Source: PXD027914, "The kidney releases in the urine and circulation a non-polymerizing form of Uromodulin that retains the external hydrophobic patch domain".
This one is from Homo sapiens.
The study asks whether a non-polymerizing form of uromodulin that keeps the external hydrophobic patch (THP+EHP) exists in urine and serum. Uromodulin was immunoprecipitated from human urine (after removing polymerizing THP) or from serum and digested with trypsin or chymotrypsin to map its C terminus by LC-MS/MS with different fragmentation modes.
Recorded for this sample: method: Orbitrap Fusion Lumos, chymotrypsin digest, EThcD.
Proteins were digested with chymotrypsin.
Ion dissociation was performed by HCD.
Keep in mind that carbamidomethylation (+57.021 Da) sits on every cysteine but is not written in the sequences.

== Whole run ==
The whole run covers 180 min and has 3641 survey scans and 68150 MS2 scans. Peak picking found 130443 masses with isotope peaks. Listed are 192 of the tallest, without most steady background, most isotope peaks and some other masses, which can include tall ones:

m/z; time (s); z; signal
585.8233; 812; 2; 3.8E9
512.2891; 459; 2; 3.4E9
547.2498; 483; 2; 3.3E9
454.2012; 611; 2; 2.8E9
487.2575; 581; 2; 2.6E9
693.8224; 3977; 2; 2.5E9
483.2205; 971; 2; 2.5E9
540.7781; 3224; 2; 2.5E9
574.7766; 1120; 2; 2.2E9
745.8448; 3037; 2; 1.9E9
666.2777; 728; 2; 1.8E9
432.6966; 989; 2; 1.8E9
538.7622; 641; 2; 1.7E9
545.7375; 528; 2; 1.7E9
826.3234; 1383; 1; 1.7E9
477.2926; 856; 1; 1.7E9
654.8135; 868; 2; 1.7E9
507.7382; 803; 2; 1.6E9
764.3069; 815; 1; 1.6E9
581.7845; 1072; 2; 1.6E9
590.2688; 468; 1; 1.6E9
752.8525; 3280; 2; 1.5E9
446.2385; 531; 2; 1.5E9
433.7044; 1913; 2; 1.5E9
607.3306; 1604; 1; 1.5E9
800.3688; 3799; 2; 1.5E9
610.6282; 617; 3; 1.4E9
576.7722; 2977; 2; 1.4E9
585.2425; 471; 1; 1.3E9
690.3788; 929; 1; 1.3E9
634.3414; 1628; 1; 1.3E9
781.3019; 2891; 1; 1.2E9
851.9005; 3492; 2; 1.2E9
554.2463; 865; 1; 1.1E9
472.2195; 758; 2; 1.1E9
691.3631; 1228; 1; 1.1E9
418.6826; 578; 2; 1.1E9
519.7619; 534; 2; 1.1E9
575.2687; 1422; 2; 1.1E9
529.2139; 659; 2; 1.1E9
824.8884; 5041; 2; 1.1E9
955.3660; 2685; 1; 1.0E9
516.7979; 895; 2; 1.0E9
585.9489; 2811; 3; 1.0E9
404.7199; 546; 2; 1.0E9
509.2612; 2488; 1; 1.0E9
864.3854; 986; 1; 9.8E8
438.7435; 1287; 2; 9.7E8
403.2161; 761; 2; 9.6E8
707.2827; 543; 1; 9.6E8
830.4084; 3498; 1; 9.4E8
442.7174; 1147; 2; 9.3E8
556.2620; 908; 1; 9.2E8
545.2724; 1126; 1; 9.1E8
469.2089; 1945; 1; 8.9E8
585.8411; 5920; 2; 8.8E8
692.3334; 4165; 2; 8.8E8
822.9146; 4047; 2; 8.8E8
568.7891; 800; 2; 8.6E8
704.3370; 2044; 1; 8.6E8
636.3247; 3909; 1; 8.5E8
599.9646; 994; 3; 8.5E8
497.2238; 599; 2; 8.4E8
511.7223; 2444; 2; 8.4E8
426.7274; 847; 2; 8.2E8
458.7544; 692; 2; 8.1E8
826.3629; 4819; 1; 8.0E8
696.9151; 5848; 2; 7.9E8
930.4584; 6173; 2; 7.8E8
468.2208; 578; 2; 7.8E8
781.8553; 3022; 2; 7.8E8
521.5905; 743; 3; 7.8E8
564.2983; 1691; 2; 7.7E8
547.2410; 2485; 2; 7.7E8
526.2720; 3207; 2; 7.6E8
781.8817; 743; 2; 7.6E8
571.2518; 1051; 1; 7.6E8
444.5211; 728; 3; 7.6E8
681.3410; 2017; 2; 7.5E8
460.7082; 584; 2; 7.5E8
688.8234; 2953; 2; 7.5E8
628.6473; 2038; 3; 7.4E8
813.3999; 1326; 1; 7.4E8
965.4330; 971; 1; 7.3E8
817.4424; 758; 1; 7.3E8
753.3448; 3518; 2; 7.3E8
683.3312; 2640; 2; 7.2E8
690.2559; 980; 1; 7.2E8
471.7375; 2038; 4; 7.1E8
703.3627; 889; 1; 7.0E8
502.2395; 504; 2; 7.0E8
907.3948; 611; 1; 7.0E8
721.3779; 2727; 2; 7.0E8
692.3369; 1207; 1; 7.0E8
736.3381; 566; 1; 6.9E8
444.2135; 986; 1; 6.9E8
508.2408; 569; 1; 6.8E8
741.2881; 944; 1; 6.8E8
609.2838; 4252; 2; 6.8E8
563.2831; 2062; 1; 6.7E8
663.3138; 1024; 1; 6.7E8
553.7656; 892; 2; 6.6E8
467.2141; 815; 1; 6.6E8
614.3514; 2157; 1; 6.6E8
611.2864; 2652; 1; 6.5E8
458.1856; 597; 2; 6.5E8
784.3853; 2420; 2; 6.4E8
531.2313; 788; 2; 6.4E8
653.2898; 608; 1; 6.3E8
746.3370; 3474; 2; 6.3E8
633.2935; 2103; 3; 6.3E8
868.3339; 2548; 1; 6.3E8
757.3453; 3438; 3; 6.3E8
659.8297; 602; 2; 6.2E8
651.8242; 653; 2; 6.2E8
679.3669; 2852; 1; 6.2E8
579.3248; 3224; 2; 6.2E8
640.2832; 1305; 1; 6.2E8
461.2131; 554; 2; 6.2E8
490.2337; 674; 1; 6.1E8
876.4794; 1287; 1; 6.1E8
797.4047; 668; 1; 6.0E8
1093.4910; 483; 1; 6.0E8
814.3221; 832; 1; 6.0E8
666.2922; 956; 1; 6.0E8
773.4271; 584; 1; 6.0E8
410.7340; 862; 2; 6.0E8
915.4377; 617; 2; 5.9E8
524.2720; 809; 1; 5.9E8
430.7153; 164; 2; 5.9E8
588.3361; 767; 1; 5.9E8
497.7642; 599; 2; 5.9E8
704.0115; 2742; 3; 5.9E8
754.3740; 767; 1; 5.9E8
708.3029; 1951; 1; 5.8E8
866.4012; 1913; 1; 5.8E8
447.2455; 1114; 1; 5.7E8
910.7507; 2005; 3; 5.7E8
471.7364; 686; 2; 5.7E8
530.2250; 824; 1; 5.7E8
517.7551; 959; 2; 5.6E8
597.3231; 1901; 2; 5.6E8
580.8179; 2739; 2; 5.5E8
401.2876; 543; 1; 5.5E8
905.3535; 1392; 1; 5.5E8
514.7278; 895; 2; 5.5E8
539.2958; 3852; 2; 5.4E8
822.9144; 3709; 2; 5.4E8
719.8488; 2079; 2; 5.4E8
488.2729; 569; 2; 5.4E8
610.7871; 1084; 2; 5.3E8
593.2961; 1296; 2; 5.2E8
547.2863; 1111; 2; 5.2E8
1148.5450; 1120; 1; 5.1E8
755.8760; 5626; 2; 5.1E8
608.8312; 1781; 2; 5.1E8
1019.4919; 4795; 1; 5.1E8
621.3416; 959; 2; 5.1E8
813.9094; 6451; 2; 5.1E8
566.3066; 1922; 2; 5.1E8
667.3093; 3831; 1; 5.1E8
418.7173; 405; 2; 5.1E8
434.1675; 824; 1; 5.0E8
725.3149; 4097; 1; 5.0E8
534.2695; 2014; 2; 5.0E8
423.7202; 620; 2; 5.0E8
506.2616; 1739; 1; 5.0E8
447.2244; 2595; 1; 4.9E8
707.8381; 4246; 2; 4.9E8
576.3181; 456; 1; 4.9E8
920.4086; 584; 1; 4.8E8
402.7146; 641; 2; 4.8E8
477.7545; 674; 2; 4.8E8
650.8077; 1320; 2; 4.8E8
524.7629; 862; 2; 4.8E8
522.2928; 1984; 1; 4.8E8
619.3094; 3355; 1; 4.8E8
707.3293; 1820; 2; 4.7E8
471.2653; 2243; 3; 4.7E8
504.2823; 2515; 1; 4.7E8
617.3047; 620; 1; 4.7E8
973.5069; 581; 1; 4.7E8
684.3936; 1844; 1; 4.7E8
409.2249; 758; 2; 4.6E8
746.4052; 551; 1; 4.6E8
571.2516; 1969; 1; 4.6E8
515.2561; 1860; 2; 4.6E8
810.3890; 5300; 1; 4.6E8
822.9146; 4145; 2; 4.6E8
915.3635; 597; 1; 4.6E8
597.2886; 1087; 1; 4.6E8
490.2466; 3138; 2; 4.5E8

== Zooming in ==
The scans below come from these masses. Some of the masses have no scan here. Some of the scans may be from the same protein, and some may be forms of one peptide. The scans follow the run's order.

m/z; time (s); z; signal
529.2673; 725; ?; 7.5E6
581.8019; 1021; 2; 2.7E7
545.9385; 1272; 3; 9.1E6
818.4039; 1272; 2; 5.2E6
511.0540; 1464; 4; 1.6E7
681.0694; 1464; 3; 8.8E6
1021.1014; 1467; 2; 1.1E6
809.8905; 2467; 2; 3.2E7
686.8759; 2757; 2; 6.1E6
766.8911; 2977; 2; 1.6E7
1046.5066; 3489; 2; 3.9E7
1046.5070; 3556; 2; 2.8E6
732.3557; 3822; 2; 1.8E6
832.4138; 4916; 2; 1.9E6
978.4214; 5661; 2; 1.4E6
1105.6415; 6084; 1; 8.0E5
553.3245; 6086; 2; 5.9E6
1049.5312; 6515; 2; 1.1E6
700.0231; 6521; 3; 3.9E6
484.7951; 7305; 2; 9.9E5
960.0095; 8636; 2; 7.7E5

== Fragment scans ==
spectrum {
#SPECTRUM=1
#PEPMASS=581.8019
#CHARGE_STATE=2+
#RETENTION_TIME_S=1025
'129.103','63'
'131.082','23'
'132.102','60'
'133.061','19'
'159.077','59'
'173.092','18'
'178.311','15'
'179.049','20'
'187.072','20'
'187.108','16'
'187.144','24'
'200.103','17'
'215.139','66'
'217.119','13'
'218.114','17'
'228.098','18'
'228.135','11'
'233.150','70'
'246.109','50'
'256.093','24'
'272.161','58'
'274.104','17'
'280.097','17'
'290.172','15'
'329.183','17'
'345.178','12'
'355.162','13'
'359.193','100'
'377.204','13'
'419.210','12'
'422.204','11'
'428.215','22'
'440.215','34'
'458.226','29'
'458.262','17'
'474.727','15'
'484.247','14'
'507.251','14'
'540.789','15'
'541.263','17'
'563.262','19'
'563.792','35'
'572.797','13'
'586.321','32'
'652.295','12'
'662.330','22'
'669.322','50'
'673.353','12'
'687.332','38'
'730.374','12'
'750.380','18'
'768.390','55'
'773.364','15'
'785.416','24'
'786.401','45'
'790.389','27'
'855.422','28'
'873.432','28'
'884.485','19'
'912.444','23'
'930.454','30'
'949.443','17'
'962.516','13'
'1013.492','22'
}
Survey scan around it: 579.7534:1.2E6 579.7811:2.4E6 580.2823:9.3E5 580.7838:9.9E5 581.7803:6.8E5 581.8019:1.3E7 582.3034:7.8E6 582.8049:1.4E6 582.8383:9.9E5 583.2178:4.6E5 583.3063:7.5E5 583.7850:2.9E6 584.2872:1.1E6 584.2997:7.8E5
Matches: {"EAKETQVSGTL": 0.99}
Protein: Nectin-2 (NECTIN2, Q92692)
Assignments: 132.102 -> y1, 233.150 -> y2, 290.172 -> y3, 377.204 -> y4, 962.516 -> y9, 329.183 -> b3, 458.226 -> b4, 687.332 -> b6, 786.401 -> b7, 873.432 -> b8, 930.454 -> b9, 215.139 -> y2-H2O, 272.161 -> y3-H2O, 359.193 -> y4-H2O, 458.262 -> y5-H2O, 586.321 -> y6-H2O, 440.215 -> b4-H2O, 541.263 -> b5-H2O, 669.322 -> b6-H2O, 768.390 -> b7-H2O, 855.422 -> b8-H2O, 428.215 -> b8-H2O++, 912.444 -> b9-H2O, 1013.492 -> b10-H2O, 507.251 -> b10-H2O++, 173.092 -> a2, 572.797 -> p-H2O++, 131.082 -> internal-GT-CO, 159.077 -> internal-GT, 187.108 -> internal-VS, 228.098 -> internal-SGT-H2O, 228.135 -> internal-QV, 246.109 -> internal-SGT, 345.178 -> internal-VSGT

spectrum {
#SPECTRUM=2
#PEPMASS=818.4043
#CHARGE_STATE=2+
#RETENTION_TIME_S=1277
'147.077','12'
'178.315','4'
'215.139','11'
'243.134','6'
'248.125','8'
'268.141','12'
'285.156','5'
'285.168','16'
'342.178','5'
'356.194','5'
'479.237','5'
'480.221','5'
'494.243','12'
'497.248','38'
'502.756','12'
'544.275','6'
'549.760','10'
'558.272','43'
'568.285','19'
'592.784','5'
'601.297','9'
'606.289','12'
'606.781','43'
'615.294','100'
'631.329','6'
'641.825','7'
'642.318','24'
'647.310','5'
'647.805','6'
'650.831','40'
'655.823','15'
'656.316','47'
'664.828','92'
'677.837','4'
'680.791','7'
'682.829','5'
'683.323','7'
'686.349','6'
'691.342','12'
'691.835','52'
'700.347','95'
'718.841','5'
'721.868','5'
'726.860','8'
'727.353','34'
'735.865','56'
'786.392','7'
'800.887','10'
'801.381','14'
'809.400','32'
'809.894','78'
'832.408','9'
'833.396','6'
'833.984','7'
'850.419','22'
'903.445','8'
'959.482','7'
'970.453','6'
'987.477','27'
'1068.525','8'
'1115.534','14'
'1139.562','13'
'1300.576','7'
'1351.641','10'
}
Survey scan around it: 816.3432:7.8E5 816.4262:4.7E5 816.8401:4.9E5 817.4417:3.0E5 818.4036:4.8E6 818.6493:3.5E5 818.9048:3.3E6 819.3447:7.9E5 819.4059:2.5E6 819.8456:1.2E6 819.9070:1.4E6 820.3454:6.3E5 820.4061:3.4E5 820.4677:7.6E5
Matches: {"QRPDAPANHQNVAAF": 0.99}
Protein: Nectin-2 (NECTIN2, Q92692)
Assignments: 786.392 -> y7, 1068.525 -> y10, 1139.562 -> y11, 1351.641 -> y13, 285.168 -> b2, 497.248 -> b4, 568.285 -> b5, 850.419 -> b8, 987.477 -> b9, 494.243 -> b9++, 1115.534 -> b10, 558.272 -> b10++, 615.294 -> b11++, 664.828 -> b12++, 700.347 -> b13++, 735.865 -> b14++, 268.141 -> b2-NH3, 479.237 -> b4-H2O, 480.221 -> b4-NH3, 832.408 -> b8-H2O, 833.396 -> b8-NH3, 970.453 -> b9-NH3, 549.760 -> b10-NH3++, 606.289 -> b11-H2O++, 606.781 -> b11-NH3++, 655.823 -> b12-H2O++, 656.316 -> b12-NH3++, 691.342 -> b13-H2O++, 691.835 -> b13-NH3++, 726.860 -> b14-H2O++, 727.353 -> b14-NH3++, 959.482 -> a9, 809.400 -> p-H2O++, 809.894 -> p-NH3++, 285.156 -> internal-NVA, 342.178 -> internal-QNV, 356.194 -> internal-NVAA

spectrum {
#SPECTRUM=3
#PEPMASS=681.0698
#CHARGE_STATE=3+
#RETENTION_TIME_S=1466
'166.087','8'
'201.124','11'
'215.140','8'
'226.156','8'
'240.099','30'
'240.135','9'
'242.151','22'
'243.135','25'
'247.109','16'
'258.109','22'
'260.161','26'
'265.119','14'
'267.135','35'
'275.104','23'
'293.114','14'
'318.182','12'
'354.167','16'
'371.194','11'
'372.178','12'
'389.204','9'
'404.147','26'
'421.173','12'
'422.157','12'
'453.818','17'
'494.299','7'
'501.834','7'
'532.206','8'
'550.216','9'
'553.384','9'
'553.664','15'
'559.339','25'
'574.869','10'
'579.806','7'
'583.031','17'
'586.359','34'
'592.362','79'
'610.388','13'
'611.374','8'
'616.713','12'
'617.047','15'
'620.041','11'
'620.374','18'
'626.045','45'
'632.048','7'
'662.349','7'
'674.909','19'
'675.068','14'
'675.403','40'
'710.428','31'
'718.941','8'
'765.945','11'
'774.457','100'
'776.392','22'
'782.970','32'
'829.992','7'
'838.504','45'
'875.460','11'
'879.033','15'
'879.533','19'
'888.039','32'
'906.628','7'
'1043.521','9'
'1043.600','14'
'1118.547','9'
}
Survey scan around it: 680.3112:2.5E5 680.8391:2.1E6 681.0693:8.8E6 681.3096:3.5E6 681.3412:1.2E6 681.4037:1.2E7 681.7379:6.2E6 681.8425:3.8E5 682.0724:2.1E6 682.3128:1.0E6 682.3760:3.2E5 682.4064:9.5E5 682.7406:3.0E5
Matches: {"LRVIAKPKNQAEAQKVTF": 0.99}
Protein: Nectin-2 (NECTIN2, Q92692)
Assignments: 166.087 -> y1, 267.135 -> y2, 494.299 -> y4, 553.384 -> b5, 906.628 -> b8, 453.818 -> b8++, 574.869 -> b10++, 610.388 -> b11++, 674.909 -> b12++, 710.428 -> b13++, 774.457 -> b14++, 838.504 -> b15++, 888.039 -> b16++, 875.460 -> y8-H2O, 1118.547 -> y10-NH3, 501.834 -> b9-H2O++, 765.945 -> b14-NH3++, 829.992 -> b15-NH3++, 879.033 -> b16-H2O++, 879.533 -> b16-NH3++, 675.068 -> p-H2O+++

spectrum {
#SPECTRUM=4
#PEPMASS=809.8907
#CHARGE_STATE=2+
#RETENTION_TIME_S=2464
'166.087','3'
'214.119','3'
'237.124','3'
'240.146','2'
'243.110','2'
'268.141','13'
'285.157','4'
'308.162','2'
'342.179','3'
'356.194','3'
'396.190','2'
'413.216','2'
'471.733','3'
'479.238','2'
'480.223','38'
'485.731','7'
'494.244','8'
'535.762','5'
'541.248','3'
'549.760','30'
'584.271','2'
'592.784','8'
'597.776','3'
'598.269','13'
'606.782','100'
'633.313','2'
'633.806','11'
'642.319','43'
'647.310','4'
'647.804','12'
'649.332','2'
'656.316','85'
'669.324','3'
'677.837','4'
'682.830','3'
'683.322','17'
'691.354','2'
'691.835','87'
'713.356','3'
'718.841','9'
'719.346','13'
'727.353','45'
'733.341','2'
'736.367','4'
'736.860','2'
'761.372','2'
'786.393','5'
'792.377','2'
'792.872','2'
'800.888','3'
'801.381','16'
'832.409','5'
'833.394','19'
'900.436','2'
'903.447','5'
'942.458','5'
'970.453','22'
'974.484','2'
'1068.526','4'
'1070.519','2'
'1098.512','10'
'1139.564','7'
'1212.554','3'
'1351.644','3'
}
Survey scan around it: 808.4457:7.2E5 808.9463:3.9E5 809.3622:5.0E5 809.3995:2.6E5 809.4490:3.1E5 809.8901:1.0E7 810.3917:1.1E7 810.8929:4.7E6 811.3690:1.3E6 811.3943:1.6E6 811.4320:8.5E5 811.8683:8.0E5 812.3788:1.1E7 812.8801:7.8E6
Compared with scan 2, the neutral mass is about 17.03 Da lighter. Recurring here: that scan's y7, y10, y11 and y13. Moved by the same mass, divided by the ion's charge: that scan's b2 to 268.141, b4 to 480.223, b8 to 833.394, b9 to 970.453, b9++ to 485.731.
Matches: {"[Gln->pyro-Glu]-QRPDAPANHQNVAAF": 0.99}
Protein: Nectin-2 (NECTIN2, Q92692)
Assignments: 166.087 -> y1, 237.124 -> y2, 308.162 -> y3, 649.332 -> y6, 786.393 -> y7, 900.436 -> y8, 1068.526 -> y10, 1139.564 -> y11, 1351.644 -> y13, 268.141 -> b2, 480.223 -> b4, 719.346 -> b7, 833.394 -> b8, 970.453 -> b9, 485.731 -> b9++, 1098.512 -> b10, 549.760 -> b10++, 1212.554 -> b11, 606.782 -> b11++, 656.316 -> b12++, 691.835 -> b13++, 727.353 -> b14++, 541.248 -> b10-NH3++, 597.776 -> b11-H2O++, 598.269 -> b11-NH3++, 647.310 -> b12-H2O++, 647.804 -> b12-NH3++, 682.830 -> b13-H2O++, 683.322 -> b13-NH3++, 718.841 -> b14-NH3++, 240.146 -> a2, 691.354 -> a7, 942.458 -> a9, 1070.519 -> a10, 800.888 -> p-H2O++, 801.381 -> p-NH3++, 214.119 -> internal-NV, 243.110 -> internal-QN, 285.157 -> internal-NVA, 342.179 -> internal-QNV, 356.194 -> internal-NVAA, 413.216 -> internal-QNVA, 479.238 -> internal-HQNV

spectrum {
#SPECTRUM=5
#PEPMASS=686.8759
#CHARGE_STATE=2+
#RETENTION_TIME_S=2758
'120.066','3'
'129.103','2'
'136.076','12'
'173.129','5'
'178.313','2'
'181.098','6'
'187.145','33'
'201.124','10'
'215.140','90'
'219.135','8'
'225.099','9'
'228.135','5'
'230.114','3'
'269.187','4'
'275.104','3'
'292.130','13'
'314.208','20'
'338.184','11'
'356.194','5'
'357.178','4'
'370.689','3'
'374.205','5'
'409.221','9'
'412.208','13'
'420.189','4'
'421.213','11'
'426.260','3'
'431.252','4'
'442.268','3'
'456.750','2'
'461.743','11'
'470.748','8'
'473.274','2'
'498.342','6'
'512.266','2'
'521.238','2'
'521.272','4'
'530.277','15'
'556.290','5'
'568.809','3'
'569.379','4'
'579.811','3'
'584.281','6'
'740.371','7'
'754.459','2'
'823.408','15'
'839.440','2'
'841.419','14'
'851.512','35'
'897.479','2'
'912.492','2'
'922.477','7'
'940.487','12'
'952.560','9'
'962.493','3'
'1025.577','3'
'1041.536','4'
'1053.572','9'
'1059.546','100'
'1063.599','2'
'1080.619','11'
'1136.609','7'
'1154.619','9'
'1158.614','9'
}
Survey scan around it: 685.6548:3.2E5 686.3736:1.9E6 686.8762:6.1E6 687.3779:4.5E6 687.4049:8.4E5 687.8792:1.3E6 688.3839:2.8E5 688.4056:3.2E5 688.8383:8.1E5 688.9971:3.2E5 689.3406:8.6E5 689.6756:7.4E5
Matches: {"TLVPSGRADGVTVT": 0.99}
Protein: Nectin-2 (NECTIN2, Q92692)
Assignments: 120.066 -> y1, 219.135 -> y2, 962.493 -> y10, 1059.546 -> y11, 530.277 -> y11++, 1158.614 -> y12, 579.811 -> y12++, 215.140 -> b2, 314.208 -> b3, 897.479 -> b9, 1053.572 -> b11, 1154.619 -> b12, 201.124 -> y2-H2O, 1041.536 -> y11-H2O, 521.272 -> y11-H2O++, 1136.609 -> b12-H2O, 568.809 -> b12-H2O++, 187.145 -> a2, 1025.577 -> a11, 584.281 -> internal-PSGRAD

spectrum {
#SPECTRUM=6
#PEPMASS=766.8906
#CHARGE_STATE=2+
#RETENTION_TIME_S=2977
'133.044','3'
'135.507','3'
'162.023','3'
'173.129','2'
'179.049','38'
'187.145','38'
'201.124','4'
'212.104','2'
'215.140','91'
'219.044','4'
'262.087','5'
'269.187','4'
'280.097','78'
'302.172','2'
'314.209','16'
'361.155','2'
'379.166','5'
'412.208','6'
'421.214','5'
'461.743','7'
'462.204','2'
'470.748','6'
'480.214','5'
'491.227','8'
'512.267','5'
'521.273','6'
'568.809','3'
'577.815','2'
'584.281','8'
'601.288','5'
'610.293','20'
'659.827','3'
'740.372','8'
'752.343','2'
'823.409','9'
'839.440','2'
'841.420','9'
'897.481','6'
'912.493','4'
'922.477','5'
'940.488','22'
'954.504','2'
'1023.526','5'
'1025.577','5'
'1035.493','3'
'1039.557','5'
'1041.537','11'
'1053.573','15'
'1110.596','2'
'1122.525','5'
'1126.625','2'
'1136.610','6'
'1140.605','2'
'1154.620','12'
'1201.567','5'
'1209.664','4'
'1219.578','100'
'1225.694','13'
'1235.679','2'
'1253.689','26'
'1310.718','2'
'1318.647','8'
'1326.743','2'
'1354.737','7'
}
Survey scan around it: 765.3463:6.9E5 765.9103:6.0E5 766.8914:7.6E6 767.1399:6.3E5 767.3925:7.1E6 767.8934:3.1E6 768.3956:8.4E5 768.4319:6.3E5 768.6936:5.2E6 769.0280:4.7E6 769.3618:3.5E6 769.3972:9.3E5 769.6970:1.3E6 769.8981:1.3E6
Against scan 5, the neutral mass is about 160.03 Da heavier. Shared peaks include that scan's b2, b3, b9, b11 and b12. Moved by the same mass, divided by the ion's charge: scan 5's y1 to 280.097 (y2 here), y2 to 379.166 (y3 here), y10 to 1122.525 (y11 here), y11 to 1219.578 (y12 here), y11++ to 610.293 (y12++ here).
Matches: {"TLVPSGRADGVTVTC": 0.99}
Protein: Nectin-2 (NECTIN2, Q92692)
Assignments: 179.049 -> y1, 280.097 -> y2, 379.166 -> y3, 480.214 -> y4, 1035.493 -> y10, 1122.525 -> y11, 1219.578 -> y12, 610.293 -> y12++, 1318.647 -> y13, 659.827 -> y13++, 215.140 -> b2, 314.209 -> b3, 897.481 -> b9, 954.504 -> b10, 1053.573 -> b11, 1154.620 -> b12, 577.815 -> b12++, 1253.689 -> b13, 1354.737 -> b14, 262.087 -> y2-H2O, 361.155 -> y3-H2O, 462.204 -> y4-H2O, 1201.567 -> y12-H2O, 601.288 -> y12-H2O++, 1136.610 -> b12-H2O, 568.809 -> b12-H2O++, 1235.679 -> b13-H2O, 187.145 -> a2, 1025.577 -> a11, 1126.625 -> a12, 1225.694 -> a13, 1326.743 -> a14, 173.129 -> internal-VT-CO, 201.124 -> internal-VT, 302.172 -> internal-TVT, 584.281 -> internal-PSGRAD, 133.044 -> C(cam) immonium

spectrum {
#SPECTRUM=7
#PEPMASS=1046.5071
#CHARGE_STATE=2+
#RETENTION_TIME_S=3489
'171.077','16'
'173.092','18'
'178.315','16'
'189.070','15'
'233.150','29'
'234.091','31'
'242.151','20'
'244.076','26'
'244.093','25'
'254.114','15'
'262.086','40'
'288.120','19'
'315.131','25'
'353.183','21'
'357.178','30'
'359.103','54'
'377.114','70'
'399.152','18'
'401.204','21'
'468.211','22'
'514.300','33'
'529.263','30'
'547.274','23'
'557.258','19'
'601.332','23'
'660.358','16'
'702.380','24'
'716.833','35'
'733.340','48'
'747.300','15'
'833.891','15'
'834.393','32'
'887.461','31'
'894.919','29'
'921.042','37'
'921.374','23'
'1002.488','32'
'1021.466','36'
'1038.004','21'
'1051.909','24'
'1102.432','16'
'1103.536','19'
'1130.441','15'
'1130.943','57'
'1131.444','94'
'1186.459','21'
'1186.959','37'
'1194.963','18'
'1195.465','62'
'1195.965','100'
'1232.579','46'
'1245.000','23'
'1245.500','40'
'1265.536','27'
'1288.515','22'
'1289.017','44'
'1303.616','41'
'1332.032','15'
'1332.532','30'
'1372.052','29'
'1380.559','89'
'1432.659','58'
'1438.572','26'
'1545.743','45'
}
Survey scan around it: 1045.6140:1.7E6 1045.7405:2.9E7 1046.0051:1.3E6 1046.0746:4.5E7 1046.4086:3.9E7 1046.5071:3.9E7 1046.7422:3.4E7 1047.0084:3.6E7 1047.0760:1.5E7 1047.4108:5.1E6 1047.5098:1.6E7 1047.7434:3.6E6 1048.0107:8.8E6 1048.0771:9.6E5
Matches: {"VSAKQSTGQDTEAELQDATL": 0.99}
Protein: Nectin-2 (NECTIN2, Q92692)
Assignments: 233.150 -> y2, 547.274 -> y5, 660.358 -> y6, 514.300 -> b5, 601.332 -> b6, 702.380 -> b7, 887.461 -> b9, 1002.488 -> b10, 1103.536 -> b11, 1232.579 -> b12, 1303.616 -> b13, 1432.659 -> b14, 716.833 -> b14++, 1545.743 -> b15, 894.919 -> b17++, 401.204 -> y4-H2O, 529.263 -> y5-H2O, 1038.004 -> p-NH3++, 288.120 -> internal-DAT, 315.131 -> internal-QDA, 357.178 -> internal-LQD

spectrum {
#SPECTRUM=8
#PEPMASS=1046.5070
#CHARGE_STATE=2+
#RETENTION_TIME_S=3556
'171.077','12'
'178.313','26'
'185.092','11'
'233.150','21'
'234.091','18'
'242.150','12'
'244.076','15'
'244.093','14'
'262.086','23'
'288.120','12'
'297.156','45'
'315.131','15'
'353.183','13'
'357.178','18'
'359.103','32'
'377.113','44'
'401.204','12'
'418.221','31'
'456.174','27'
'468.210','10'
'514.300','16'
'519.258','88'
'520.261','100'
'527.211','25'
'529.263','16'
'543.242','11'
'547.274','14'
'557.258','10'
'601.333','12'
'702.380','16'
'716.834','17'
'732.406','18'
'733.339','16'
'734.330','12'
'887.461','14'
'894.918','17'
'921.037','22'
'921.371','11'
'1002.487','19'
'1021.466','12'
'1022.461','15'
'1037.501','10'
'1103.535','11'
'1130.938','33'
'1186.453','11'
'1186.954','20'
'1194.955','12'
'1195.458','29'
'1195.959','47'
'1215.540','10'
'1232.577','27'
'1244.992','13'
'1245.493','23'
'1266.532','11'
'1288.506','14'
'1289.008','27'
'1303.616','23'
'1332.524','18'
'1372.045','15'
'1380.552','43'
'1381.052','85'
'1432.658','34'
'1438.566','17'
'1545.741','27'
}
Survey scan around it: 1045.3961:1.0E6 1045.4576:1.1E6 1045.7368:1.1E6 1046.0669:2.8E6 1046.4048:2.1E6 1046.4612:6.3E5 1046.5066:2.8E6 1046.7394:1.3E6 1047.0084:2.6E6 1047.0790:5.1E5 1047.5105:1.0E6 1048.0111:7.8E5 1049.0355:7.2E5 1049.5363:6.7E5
Same precursor as scan 7. Recurring here: that scan's b12, b13, b14, b14++, b15, b17++, y2 and y5.
Matches: {"VSAKQSTGQDTEAELQDATL": 0.99}
Protein: Nectin-2 (NECTIN2, Q92692)
Assignments: 233.150 -> y2, 547.274 -> y5, 514.300 -> b5, 601.333 -> b6, 702.380 -> b7, 887.461 -> b9, 1002.487 -> b10, 1103.535 -> b11, 1232.577 -> b12, 1303.616 -> b13, 1432.658 -> b14, 716.834 -> b14++, 1545.741 -> b15, 894.918 -> b17++, 401.204 -> y4-H2O, 529.263 -> y5-H2O, 1037.501 -> p-H2O++, 288.120 -> internal-DAT, 315.131 -> internal-QDA, 357.178 -> internal-LQD

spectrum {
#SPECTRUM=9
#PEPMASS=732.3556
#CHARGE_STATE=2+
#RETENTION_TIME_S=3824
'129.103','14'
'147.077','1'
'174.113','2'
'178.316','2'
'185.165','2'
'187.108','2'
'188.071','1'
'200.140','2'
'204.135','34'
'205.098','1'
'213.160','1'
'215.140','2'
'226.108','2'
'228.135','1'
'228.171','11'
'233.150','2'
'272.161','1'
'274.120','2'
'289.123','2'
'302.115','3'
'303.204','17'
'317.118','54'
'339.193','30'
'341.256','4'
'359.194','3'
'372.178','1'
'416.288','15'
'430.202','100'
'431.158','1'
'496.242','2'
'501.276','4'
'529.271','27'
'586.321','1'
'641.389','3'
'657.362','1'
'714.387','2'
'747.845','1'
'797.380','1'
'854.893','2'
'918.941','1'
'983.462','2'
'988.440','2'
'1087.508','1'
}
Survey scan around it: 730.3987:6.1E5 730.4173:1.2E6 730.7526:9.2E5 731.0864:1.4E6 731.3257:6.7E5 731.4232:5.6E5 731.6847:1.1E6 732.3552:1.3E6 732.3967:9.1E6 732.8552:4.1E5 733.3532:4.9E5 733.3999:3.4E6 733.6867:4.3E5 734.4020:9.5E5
Against scan 1, this peptide measures about 301.11 Da heavier. Shared peaks include scan 1's y2. Moved by the same mass: scan 1's b6 to 988.440 (b8 here), b7 to 1087.508 (b9 here).
Matches: {"DWEAKETQVSGTL": 0.90}
Protein: Nectin-2 (NECTIN2, Q92692)
Assignments: 233.150 -> y2, 302.115 -> b2, 431.158 -> b3, 988.440 -> b8, 1087.508 -> b9, 215.140 -> y2-H2O, 272.161 -> y3-H2O, 359.194 -> y4-H2O, 586.321 -> y6-H2O, 274.120 -> a2

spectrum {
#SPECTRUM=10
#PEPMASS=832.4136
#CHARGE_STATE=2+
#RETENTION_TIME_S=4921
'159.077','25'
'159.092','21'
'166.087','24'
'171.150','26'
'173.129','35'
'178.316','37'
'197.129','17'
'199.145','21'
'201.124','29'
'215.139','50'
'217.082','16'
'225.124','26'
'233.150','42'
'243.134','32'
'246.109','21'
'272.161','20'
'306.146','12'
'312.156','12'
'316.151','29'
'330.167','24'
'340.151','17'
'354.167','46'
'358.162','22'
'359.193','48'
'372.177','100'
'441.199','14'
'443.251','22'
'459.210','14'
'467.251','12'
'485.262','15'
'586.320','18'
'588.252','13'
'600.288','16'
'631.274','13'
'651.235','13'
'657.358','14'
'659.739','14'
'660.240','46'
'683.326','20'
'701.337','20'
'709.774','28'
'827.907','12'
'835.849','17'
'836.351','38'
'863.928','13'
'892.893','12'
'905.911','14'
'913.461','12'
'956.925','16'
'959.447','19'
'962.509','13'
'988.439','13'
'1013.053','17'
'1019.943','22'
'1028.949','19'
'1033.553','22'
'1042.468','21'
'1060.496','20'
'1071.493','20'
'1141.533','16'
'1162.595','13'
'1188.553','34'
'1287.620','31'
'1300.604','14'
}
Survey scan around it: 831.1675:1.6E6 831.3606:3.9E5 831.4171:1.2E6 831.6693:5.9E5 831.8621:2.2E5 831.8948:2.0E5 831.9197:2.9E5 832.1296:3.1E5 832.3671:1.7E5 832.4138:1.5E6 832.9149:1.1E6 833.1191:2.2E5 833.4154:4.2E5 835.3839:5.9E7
Against scan 9, this peptide measures about 200.12 Da heavier. Shared peaks include that scan's y2. Shifted by that mass: that scan's b3 to 631.274 (b5 here), b8 to 1188.553 (b10 here), b9 to 1287.620 (b11 here).
Matches: {"SLDWEAKETQVSGTL": 0.99}
Protein: Nectin-2 (NECTIN2, Q92692)
Assignments: 233.150 -> y2, 962.509 -> y9, 1033.553 -> y10, 1162.595 -> y11, 201.124 -> b2, 316.151 -> b3, 631.274 -> b5, 959.447 -> b8, 1060.496 -> b9, 1188.553 -> b10, 1287.620 -> b11, 215.139 -> y2-H2O, 272.161 -> y3-H2O, 359.193 -> y4-H2O, 586.320 -> y6-H2O, 173.129 -> a2, 246.109 -> internal-SGT, 159.092 -> W immonium

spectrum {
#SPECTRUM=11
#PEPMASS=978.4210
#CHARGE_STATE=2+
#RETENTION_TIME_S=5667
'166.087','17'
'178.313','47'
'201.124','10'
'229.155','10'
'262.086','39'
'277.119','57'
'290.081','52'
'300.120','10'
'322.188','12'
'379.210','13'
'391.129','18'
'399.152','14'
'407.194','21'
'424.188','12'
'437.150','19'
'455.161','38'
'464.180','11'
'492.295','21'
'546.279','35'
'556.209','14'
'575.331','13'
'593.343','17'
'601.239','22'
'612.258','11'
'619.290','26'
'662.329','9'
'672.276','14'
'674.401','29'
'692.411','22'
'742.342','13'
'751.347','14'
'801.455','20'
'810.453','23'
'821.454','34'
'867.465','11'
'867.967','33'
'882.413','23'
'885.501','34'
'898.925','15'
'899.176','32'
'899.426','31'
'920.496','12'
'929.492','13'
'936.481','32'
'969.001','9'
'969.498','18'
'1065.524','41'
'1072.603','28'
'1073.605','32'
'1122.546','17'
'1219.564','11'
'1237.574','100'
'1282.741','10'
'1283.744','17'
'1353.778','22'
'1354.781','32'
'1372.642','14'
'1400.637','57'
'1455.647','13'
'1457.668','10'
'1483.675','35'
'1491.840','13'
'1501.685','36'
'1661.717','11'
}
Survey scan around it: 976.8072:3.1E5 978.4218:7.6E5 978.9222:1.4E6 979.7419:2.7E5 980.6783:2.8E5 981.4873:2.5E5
Matches: {"ALHGLTVEDEGN[Deamidated]YTCEF": 0.99}
Protein: Nectin-2 (NECTIN2, Q92692)
Assignments: 166.087 -> y1, 455.161 -> y3, 556.209 -> y4, 322.188 -> b3, 379.210 -> b4, 492.295 -> b5, 593.343 -> b6, 692.411 -> b7, 821.454 -> b8, 936.481 -> b9, 1065.524 -> b10, 1122.546 -> b11, 1237.574 -> b12, 619.290 -> b12++, 1400.637 -> b13, 1501.685 -> b14, 751.347 -> b14++, 1661.717 -> b15, 277.119 -> y2-H2O, 437.150 -> y3-H2O, 575.331 -> b6-H2O, 674.401 -> b7-H2O, 1219.564 -> b12-H2O, 1483.675 -> b14-H2O, 742.342 -> b14-H2O++, 1372.642 -> a13, 201.124 -> internal-TV, 262.086 -> internal-TC, 290.081 -> internal-CE, 391.129 -> internal-TCE

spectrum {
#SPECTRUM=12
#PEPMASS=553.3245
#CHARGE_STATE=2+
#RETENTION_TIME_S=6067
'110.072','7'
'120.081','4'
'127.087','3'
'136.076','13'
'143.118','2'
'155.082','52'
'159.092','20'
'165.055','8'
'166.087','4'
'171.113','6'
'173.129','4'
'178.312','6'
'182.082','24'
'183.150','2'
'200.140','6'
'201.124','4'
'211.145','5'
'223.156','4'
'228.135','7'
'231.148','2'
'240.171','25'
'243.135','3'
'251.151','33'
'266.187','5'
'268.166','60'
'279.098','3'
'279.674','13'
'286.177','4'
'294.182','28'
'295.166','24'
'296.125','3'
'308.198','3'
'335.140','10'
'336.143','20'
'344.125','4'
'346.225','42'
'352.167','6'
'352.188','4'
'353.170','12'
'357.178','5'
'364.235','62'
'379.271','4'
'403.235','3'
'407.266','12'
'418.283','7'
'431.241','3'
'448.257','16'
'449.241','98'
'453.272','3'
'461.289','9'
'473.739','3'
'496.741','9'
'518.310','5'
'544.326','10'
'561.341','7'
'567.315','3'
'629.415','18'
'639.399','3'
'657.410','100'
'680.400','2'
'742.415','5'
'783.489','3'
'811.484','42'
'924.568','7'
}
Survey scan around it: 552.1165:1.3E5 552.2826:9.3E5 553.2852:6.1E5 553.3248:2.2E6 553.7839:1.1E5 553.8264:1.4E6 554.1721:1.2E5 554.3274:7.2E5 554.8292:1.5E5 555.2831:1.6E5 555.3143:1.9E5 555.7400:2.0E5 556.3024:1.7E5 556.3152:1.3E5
Matches: {"HLLPPVPGLY": 0.99}
Protein: Nectin-2 (NECTIN2, Q92692)
Assignments: 182.082 -> y1, 295.166 -> y2, 352.188 -> y3, 449.241 -> y4, 742.415 -> y7, 251.151 -> b2, 364.235 -> b3, 461.289 -> b4, 279.674 -> b5++, 657.410 -> b6, 811.484 -> b8, 924.568 -> b9, 346.225 -> b3-H2O, 639.399 -> b6-H2O, 223.156 -> a2, 629.415 -> a6, 783.489 -> a8, 544.326 -> p-H2O++, 127.087 -> internal-PG-CO, 143.118 -> internal-GL-CO, 155.082 -> internal-PG, 171.113 -> internal-GL, 183.150 -> internal-LP-CO, 211.145 -> internal-LP, 268.166 -> internal-PGL, 294.182 -> internal-PPV, 308.198 -> internal-LPP, 407.266 -> internal-LPPV, 448.257 -> internal-PPVPG, 561.341 -> internal-PPVPGL, 110.072 -> H immonium, 136.076 -> Y immonium

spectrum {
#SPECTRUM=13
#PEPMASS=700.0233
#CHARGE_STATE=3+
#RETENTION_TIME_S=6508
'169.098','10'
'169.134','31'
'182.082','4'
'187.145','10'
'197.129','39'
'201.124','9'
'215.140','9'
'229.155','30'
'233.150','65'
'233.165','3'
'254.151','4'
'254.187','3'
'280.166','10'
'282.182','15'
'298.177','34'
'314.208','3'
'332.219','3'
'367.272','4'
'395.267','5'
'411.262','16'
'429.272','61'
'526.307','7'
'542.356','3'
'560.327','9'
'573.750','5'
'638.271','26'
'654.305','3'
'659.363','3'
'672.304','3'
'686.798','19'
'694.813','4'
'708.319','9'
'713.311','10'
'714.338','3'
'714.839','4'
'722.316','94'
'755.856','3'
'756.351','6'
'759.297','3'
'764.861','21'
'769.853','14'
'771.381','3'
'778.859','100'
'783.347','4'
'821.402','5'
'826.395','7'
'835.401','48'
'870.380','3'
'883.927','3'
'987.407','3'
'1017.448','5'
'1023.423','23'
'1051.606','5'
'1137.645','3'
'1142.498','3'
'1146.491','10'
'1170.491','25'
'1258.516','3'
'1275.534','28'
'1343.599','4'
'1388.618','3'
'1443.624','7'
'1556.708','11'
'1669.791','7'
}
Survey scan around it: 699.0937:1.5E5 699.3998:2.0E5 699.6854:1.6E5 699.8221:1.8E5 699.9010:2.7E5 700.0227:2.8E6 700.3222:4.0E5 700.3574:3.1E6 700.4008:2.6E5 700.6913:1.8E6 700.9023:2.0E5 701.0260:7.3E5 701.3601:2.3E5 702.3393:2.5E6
Matches: {"CKVEHESFEEPALIPVTL": 0.99}
Protein: Nectin-2 (NECTIN2, Q92692)
Assignments: 233.150 -> y2, 332.219 -> y3, 429.272 -> y4, 542.356 -> y5, 654.305 -> b5, 783.347 -> b6, 870.380 -> b7, 1017.448 -> b8, 1146.491 -> b9, 573.750 -> b9++, 1275.534 -> b10, 638.271 -> b10++, 686.798 -> b11++, 1443.624 -> b12, 722.316 -> b12++, 1556.708 -> b13, 778.859 -> b13++, 1669.791 -> b14, 835.401 -> b14++, 883.927 -> b15++, 215.140 -> y2-H2O, 314.208 -> y3-H2O, 411.262 -> y4-H2O, 1258.516 -> b10-NH3, 713.311 -> b12-H2O++, 769.853 -> b13-H2O++, 826.395 -> b14-H2O++, 169.098 -> internal-PA, 169.134 -> internal-PV-CO, 197.129 -> internal-PV, 201.124 -> internal-VT, 280.166 -> internal-PVT-H2O, 282.182 -> internal-PAL, 298.177 -> internal-PVT, 395.267 -> internal-PALI

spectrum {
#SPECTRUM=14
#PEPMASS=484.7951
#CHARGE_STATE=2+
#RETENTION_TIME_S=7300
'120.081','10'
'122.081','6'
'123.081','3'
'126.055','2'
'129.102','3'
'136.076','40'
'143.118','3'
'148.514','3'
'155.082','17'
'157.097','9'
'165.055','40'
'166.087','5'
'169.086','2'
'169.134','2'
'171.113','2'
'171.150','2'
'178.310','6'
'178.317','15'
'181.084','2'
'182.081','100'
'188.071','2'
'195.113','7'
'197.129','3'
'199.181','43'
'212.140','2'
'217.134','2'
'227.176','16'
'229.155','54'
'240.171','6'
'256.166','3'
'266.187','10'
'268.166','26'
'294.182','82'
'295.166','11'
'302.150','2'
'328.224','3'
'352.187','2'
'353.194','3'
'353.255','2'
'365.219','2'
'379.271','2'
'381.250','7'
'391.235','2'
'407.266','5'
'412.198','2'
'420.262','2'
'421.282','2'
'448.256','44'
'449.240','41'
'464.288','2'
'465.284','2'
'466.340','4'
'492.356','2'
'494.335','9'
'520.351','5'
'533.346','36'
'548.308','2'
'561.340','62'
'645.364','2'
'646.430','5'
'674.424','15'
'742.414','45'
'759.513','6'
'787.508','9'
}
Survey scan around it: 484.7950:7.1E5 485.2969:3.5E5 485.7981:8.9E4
Compared with scan 12, this peptide measures about 137.06 Da lighter. Shared peaks include that scan's y1, y2, y3, y4 and y7. Moved by the same mass: that scan's b3 to 227.176 (b2 here), b6 to 520.351 (b5 here), b8 to 674.424 (b7 here), b9 to 787.508 (b8 here).
Matches: {"LLPPVPGLY": 0.99}
Protein: Nectin-2 (NECTIN2, Q92692)
Assignments: 182.081 -> y1, 295.166 -> y2, 352.187 -> y3, 449.240 -> y4, 548.308 -> y5, 645.364 -> y6, 742.414 -> y7, 227.176 -> b2, 421.282 -> b4, 520.351 -> b5, 674.424 -> b7, 787.508 -> b8, 199.181 -> a2, 492.356 -> a5, 646.430 -> a7, 759.513 -> a8, 268.166 -> internal-PGL, 294.182 -> internal-PPV, 391.235 -> internal-PPVP, 407.266 -> internal-LPPV, 448.256 -> internal-PPVPG, 464.288 -> internal-PVPGL, 561.340 -> internal-PPVPGL, 136.076 -> Y immonium

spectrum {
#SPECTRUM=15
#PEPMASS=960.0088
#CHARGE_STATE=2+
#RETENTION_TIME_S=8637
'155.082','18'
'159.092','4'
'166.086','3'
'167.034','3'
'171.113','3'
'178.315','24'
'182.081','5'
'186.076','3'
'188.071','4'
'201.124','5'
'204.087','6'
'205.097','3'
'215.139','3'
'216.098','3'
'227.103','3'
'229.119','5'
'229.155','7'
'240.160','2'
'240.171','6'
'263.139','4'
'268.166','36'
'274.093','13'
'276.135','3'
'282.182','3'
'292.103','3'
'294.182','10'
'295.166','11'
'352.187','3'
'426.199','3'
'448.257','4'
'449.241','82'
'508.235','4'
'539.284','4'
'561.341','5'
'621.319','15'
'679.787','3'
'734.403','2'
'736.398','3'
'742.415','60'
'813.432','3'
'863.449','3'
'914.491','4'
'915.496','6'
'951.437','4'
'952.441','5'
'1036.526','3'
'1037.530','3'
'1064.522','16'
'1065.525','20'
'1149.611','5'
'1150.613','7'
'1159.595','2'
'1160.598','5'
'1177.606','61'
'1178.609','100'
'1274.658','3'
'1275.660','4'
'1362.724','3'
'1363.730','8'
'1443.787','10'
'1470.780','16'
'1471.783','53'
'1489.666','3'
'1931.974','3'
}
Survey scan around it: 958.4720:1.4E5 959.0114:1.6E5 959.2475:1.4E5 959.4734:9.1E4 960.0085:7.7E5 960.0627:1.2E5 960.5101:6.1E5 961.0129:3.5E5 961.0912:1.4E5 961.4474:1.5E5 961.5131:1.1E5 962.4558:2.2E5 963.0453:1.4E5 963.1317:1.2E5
Relative to scan 12, this peptide measures about 813.37 Da heavier. Recurring here: that scan's y1, y2, y3, y4 and y7. Moved by the same mass: scan 12's b2 to 1064.522 (b10 here), b3 to 1177.606 (b11 here), b4 to 1274.658 (b12 here), b6 to 1470.780 (b14 here).
Matches: {"GGTVELPCHLLPPVPGLY": 0.99}
Protein: Nectin-2 (NECTIN2, Q92692)
Assignments: 182.081 -> y1, 295.166 -> y2, 352.187 -> y3, 449.241 -> y4, 742.415 -> y7, 1362.724 -> y12, 216.098 -> b3, 951.437 -> b9, 1064.522 -> b10, 1177.606 -> b11, 1274.658 -> b12, 1470.780 -> b14, 426.199 -> b5-H2O, 539.284 -> b6-H2O, 1159.595 -> b11-H2O, 1036.526 -> a10, 1149.611 -> a11, 268.166 -> internal-PGL, 294.182 -> internal-PPV, 448.257 -> internal-PPVPG, 508.235 -> internal-LPCH, 561.341 -> internal-PPVPGL, 621.319 -> internal-PCHLL, 952.441 -> b9 13C, 1037.530 -> a10 13C, 1065.525 -> b10 13C, 1150.613 -> a11 13C, 1275.660 -> b12 13C

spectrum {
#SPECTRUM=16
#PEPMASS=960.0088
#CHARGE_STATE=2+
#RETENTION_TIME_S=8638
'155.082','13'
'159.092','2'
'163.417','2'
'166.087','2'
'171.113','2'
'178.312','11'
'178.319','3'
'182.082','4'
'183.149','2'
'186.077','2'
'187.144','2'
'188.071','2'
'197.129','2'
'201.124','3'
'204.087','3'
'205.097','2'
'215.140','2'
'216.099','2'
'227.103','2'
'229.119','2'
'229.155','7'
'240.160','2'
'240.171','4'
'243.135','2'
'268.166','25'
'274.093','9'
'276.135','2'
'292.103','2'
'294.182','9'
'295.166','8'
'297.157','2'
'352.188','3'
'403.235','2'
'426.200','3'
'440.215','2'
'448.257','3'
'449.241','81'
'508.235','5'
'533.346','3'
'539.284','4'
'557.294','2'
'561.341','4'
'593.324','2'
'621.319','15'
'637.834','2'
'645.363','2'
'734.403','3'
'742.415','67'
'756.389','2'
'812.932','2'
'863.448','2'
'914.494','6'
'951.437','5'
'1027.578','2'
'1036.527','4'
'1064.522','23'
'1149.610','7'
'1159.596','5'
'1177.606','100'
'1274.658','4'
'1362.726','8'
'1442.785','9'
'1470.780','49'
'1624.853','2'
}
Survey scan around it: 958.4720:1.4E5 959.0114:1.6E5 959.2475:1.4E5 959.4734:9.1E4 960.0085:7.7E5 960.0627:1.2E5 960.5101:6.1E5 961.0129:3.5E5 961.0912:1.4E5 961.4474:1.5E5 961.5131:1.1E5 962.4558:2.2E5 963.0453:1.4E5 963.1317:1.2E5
The same precursor as scan 15 and at about the same time. The peaks in common include that scan's b12, b14, y1, y2, y3, y4, y7 and y12.
Matches: {"GGTVELPCHLLPPVPGLY": 0.99}
Protein: Nectin-2 (NECTIN2, Q92692)
Assignments: 182.082 -> y1, 295.166 -> y2, 352.188 -> y3, 449.241 -> y4, 645.363 -> y6, 742.415 -> y7, 1362.726 -> y12, 216.099 -> b3, 557.294 -> b6, 951.437 -> b9, 1064.522 -> b10, 1177.606 -> b11, 1274.658 -> b12, 637.834 -> b12++, 1470.780 -> b14, 1624.853 -> b16, 812.932 -> b16++, 297.157 -> b4-H2O, 426.200 -> b5-H2O, 539.284 -> b6-H2O, 1159.596 -> b11-H2O, 1036.527 -> a10, 1149.610 -> a11, 1442.785 -> a14, 155.082 -> internal-PG, 171.113 -> internal-GL, 197.129 -> internal-PV, 201.124 -> internal-TV, 215.140 -> internal-EL-CO, 229.119 -> internal-VE, 243.135 -> internal-EL, 268.166 -> internal-PGL, 294.182 -> internal-PPV, 448.257 -> internal-PPVPG, 508.235 -> internal-LPCH, 561.341 -> internal-PPVPGL, 621.319 -> internal-PCHLL

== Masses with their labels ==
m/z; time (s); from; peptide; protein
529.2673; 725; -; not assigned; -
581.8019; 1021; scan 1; EAKETQVSGTL; NECTIN2
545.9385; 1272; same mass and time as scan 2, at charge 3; QRPDAPANHQNVAAF; NECTIN2
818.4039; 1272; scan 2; QRPDAPANHQNVAAF; NECTIN2
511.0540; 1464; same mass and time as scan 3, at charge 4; LRVIAKPKNQAEAQKVTF; NECTIN2
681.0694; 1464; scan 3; LRVIAKPKNQAEAQKVTF; NECTIN2
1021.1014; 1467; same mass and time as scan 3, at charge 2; LRVIAKPKNQAEAQKVTF; NECTIN2
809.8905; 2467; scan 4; [Gln->pyro-Glu]-QRPDAPANHQNVAAF; NECTIN2
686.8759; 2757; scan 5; TLVPSGRADGVTVT; NECTIN2
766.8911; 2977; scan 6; TLVPSGRADGVTVTC; NECTIN2
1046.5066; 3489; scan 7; VSAKQSTGQDTEAELQDATL; NECTIN2
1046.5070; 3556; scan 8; VSAKQSTGQDTEAELQDATL; NECTIN2
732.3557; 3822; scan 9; DWEAKETQVSGTL; NECTIN2
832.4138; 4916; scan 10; SLDWEAKETQVSGTL; NECTIN2
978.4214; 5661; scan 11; ALHGLTVEDEGN[Deamidated]YTCEF; NECTIN2
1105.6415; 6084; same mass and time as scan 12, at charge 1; HLLPPVPGLY; NECTIN2
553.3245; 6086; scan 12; HLLPPVPGLY; NECTIN2
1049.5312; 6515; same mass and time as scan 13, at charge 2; CKVEHESFEEPALIPVTL; NECTIN2
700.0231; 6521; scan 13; CKVEHESFEEPALIPVTL; NECTIN2
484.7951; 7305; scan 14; LLPPVPGLY; NECTIN2
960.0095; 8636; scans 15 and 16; GGTVELPCHLLPPVPGLY; NECTIN2

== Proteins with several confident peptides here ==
- Scans 1, 2, 3, 4, 5, 6, 7, 8, 9, 10, 11, 12, 13, 14, 15 and 16: 13 peptides of Nectin-2 (NECTIN2, Q92692). These scans cover residues 47-64, 71-85, 106-142, 156-173, 199-213 and 224-255 of its 538 residues.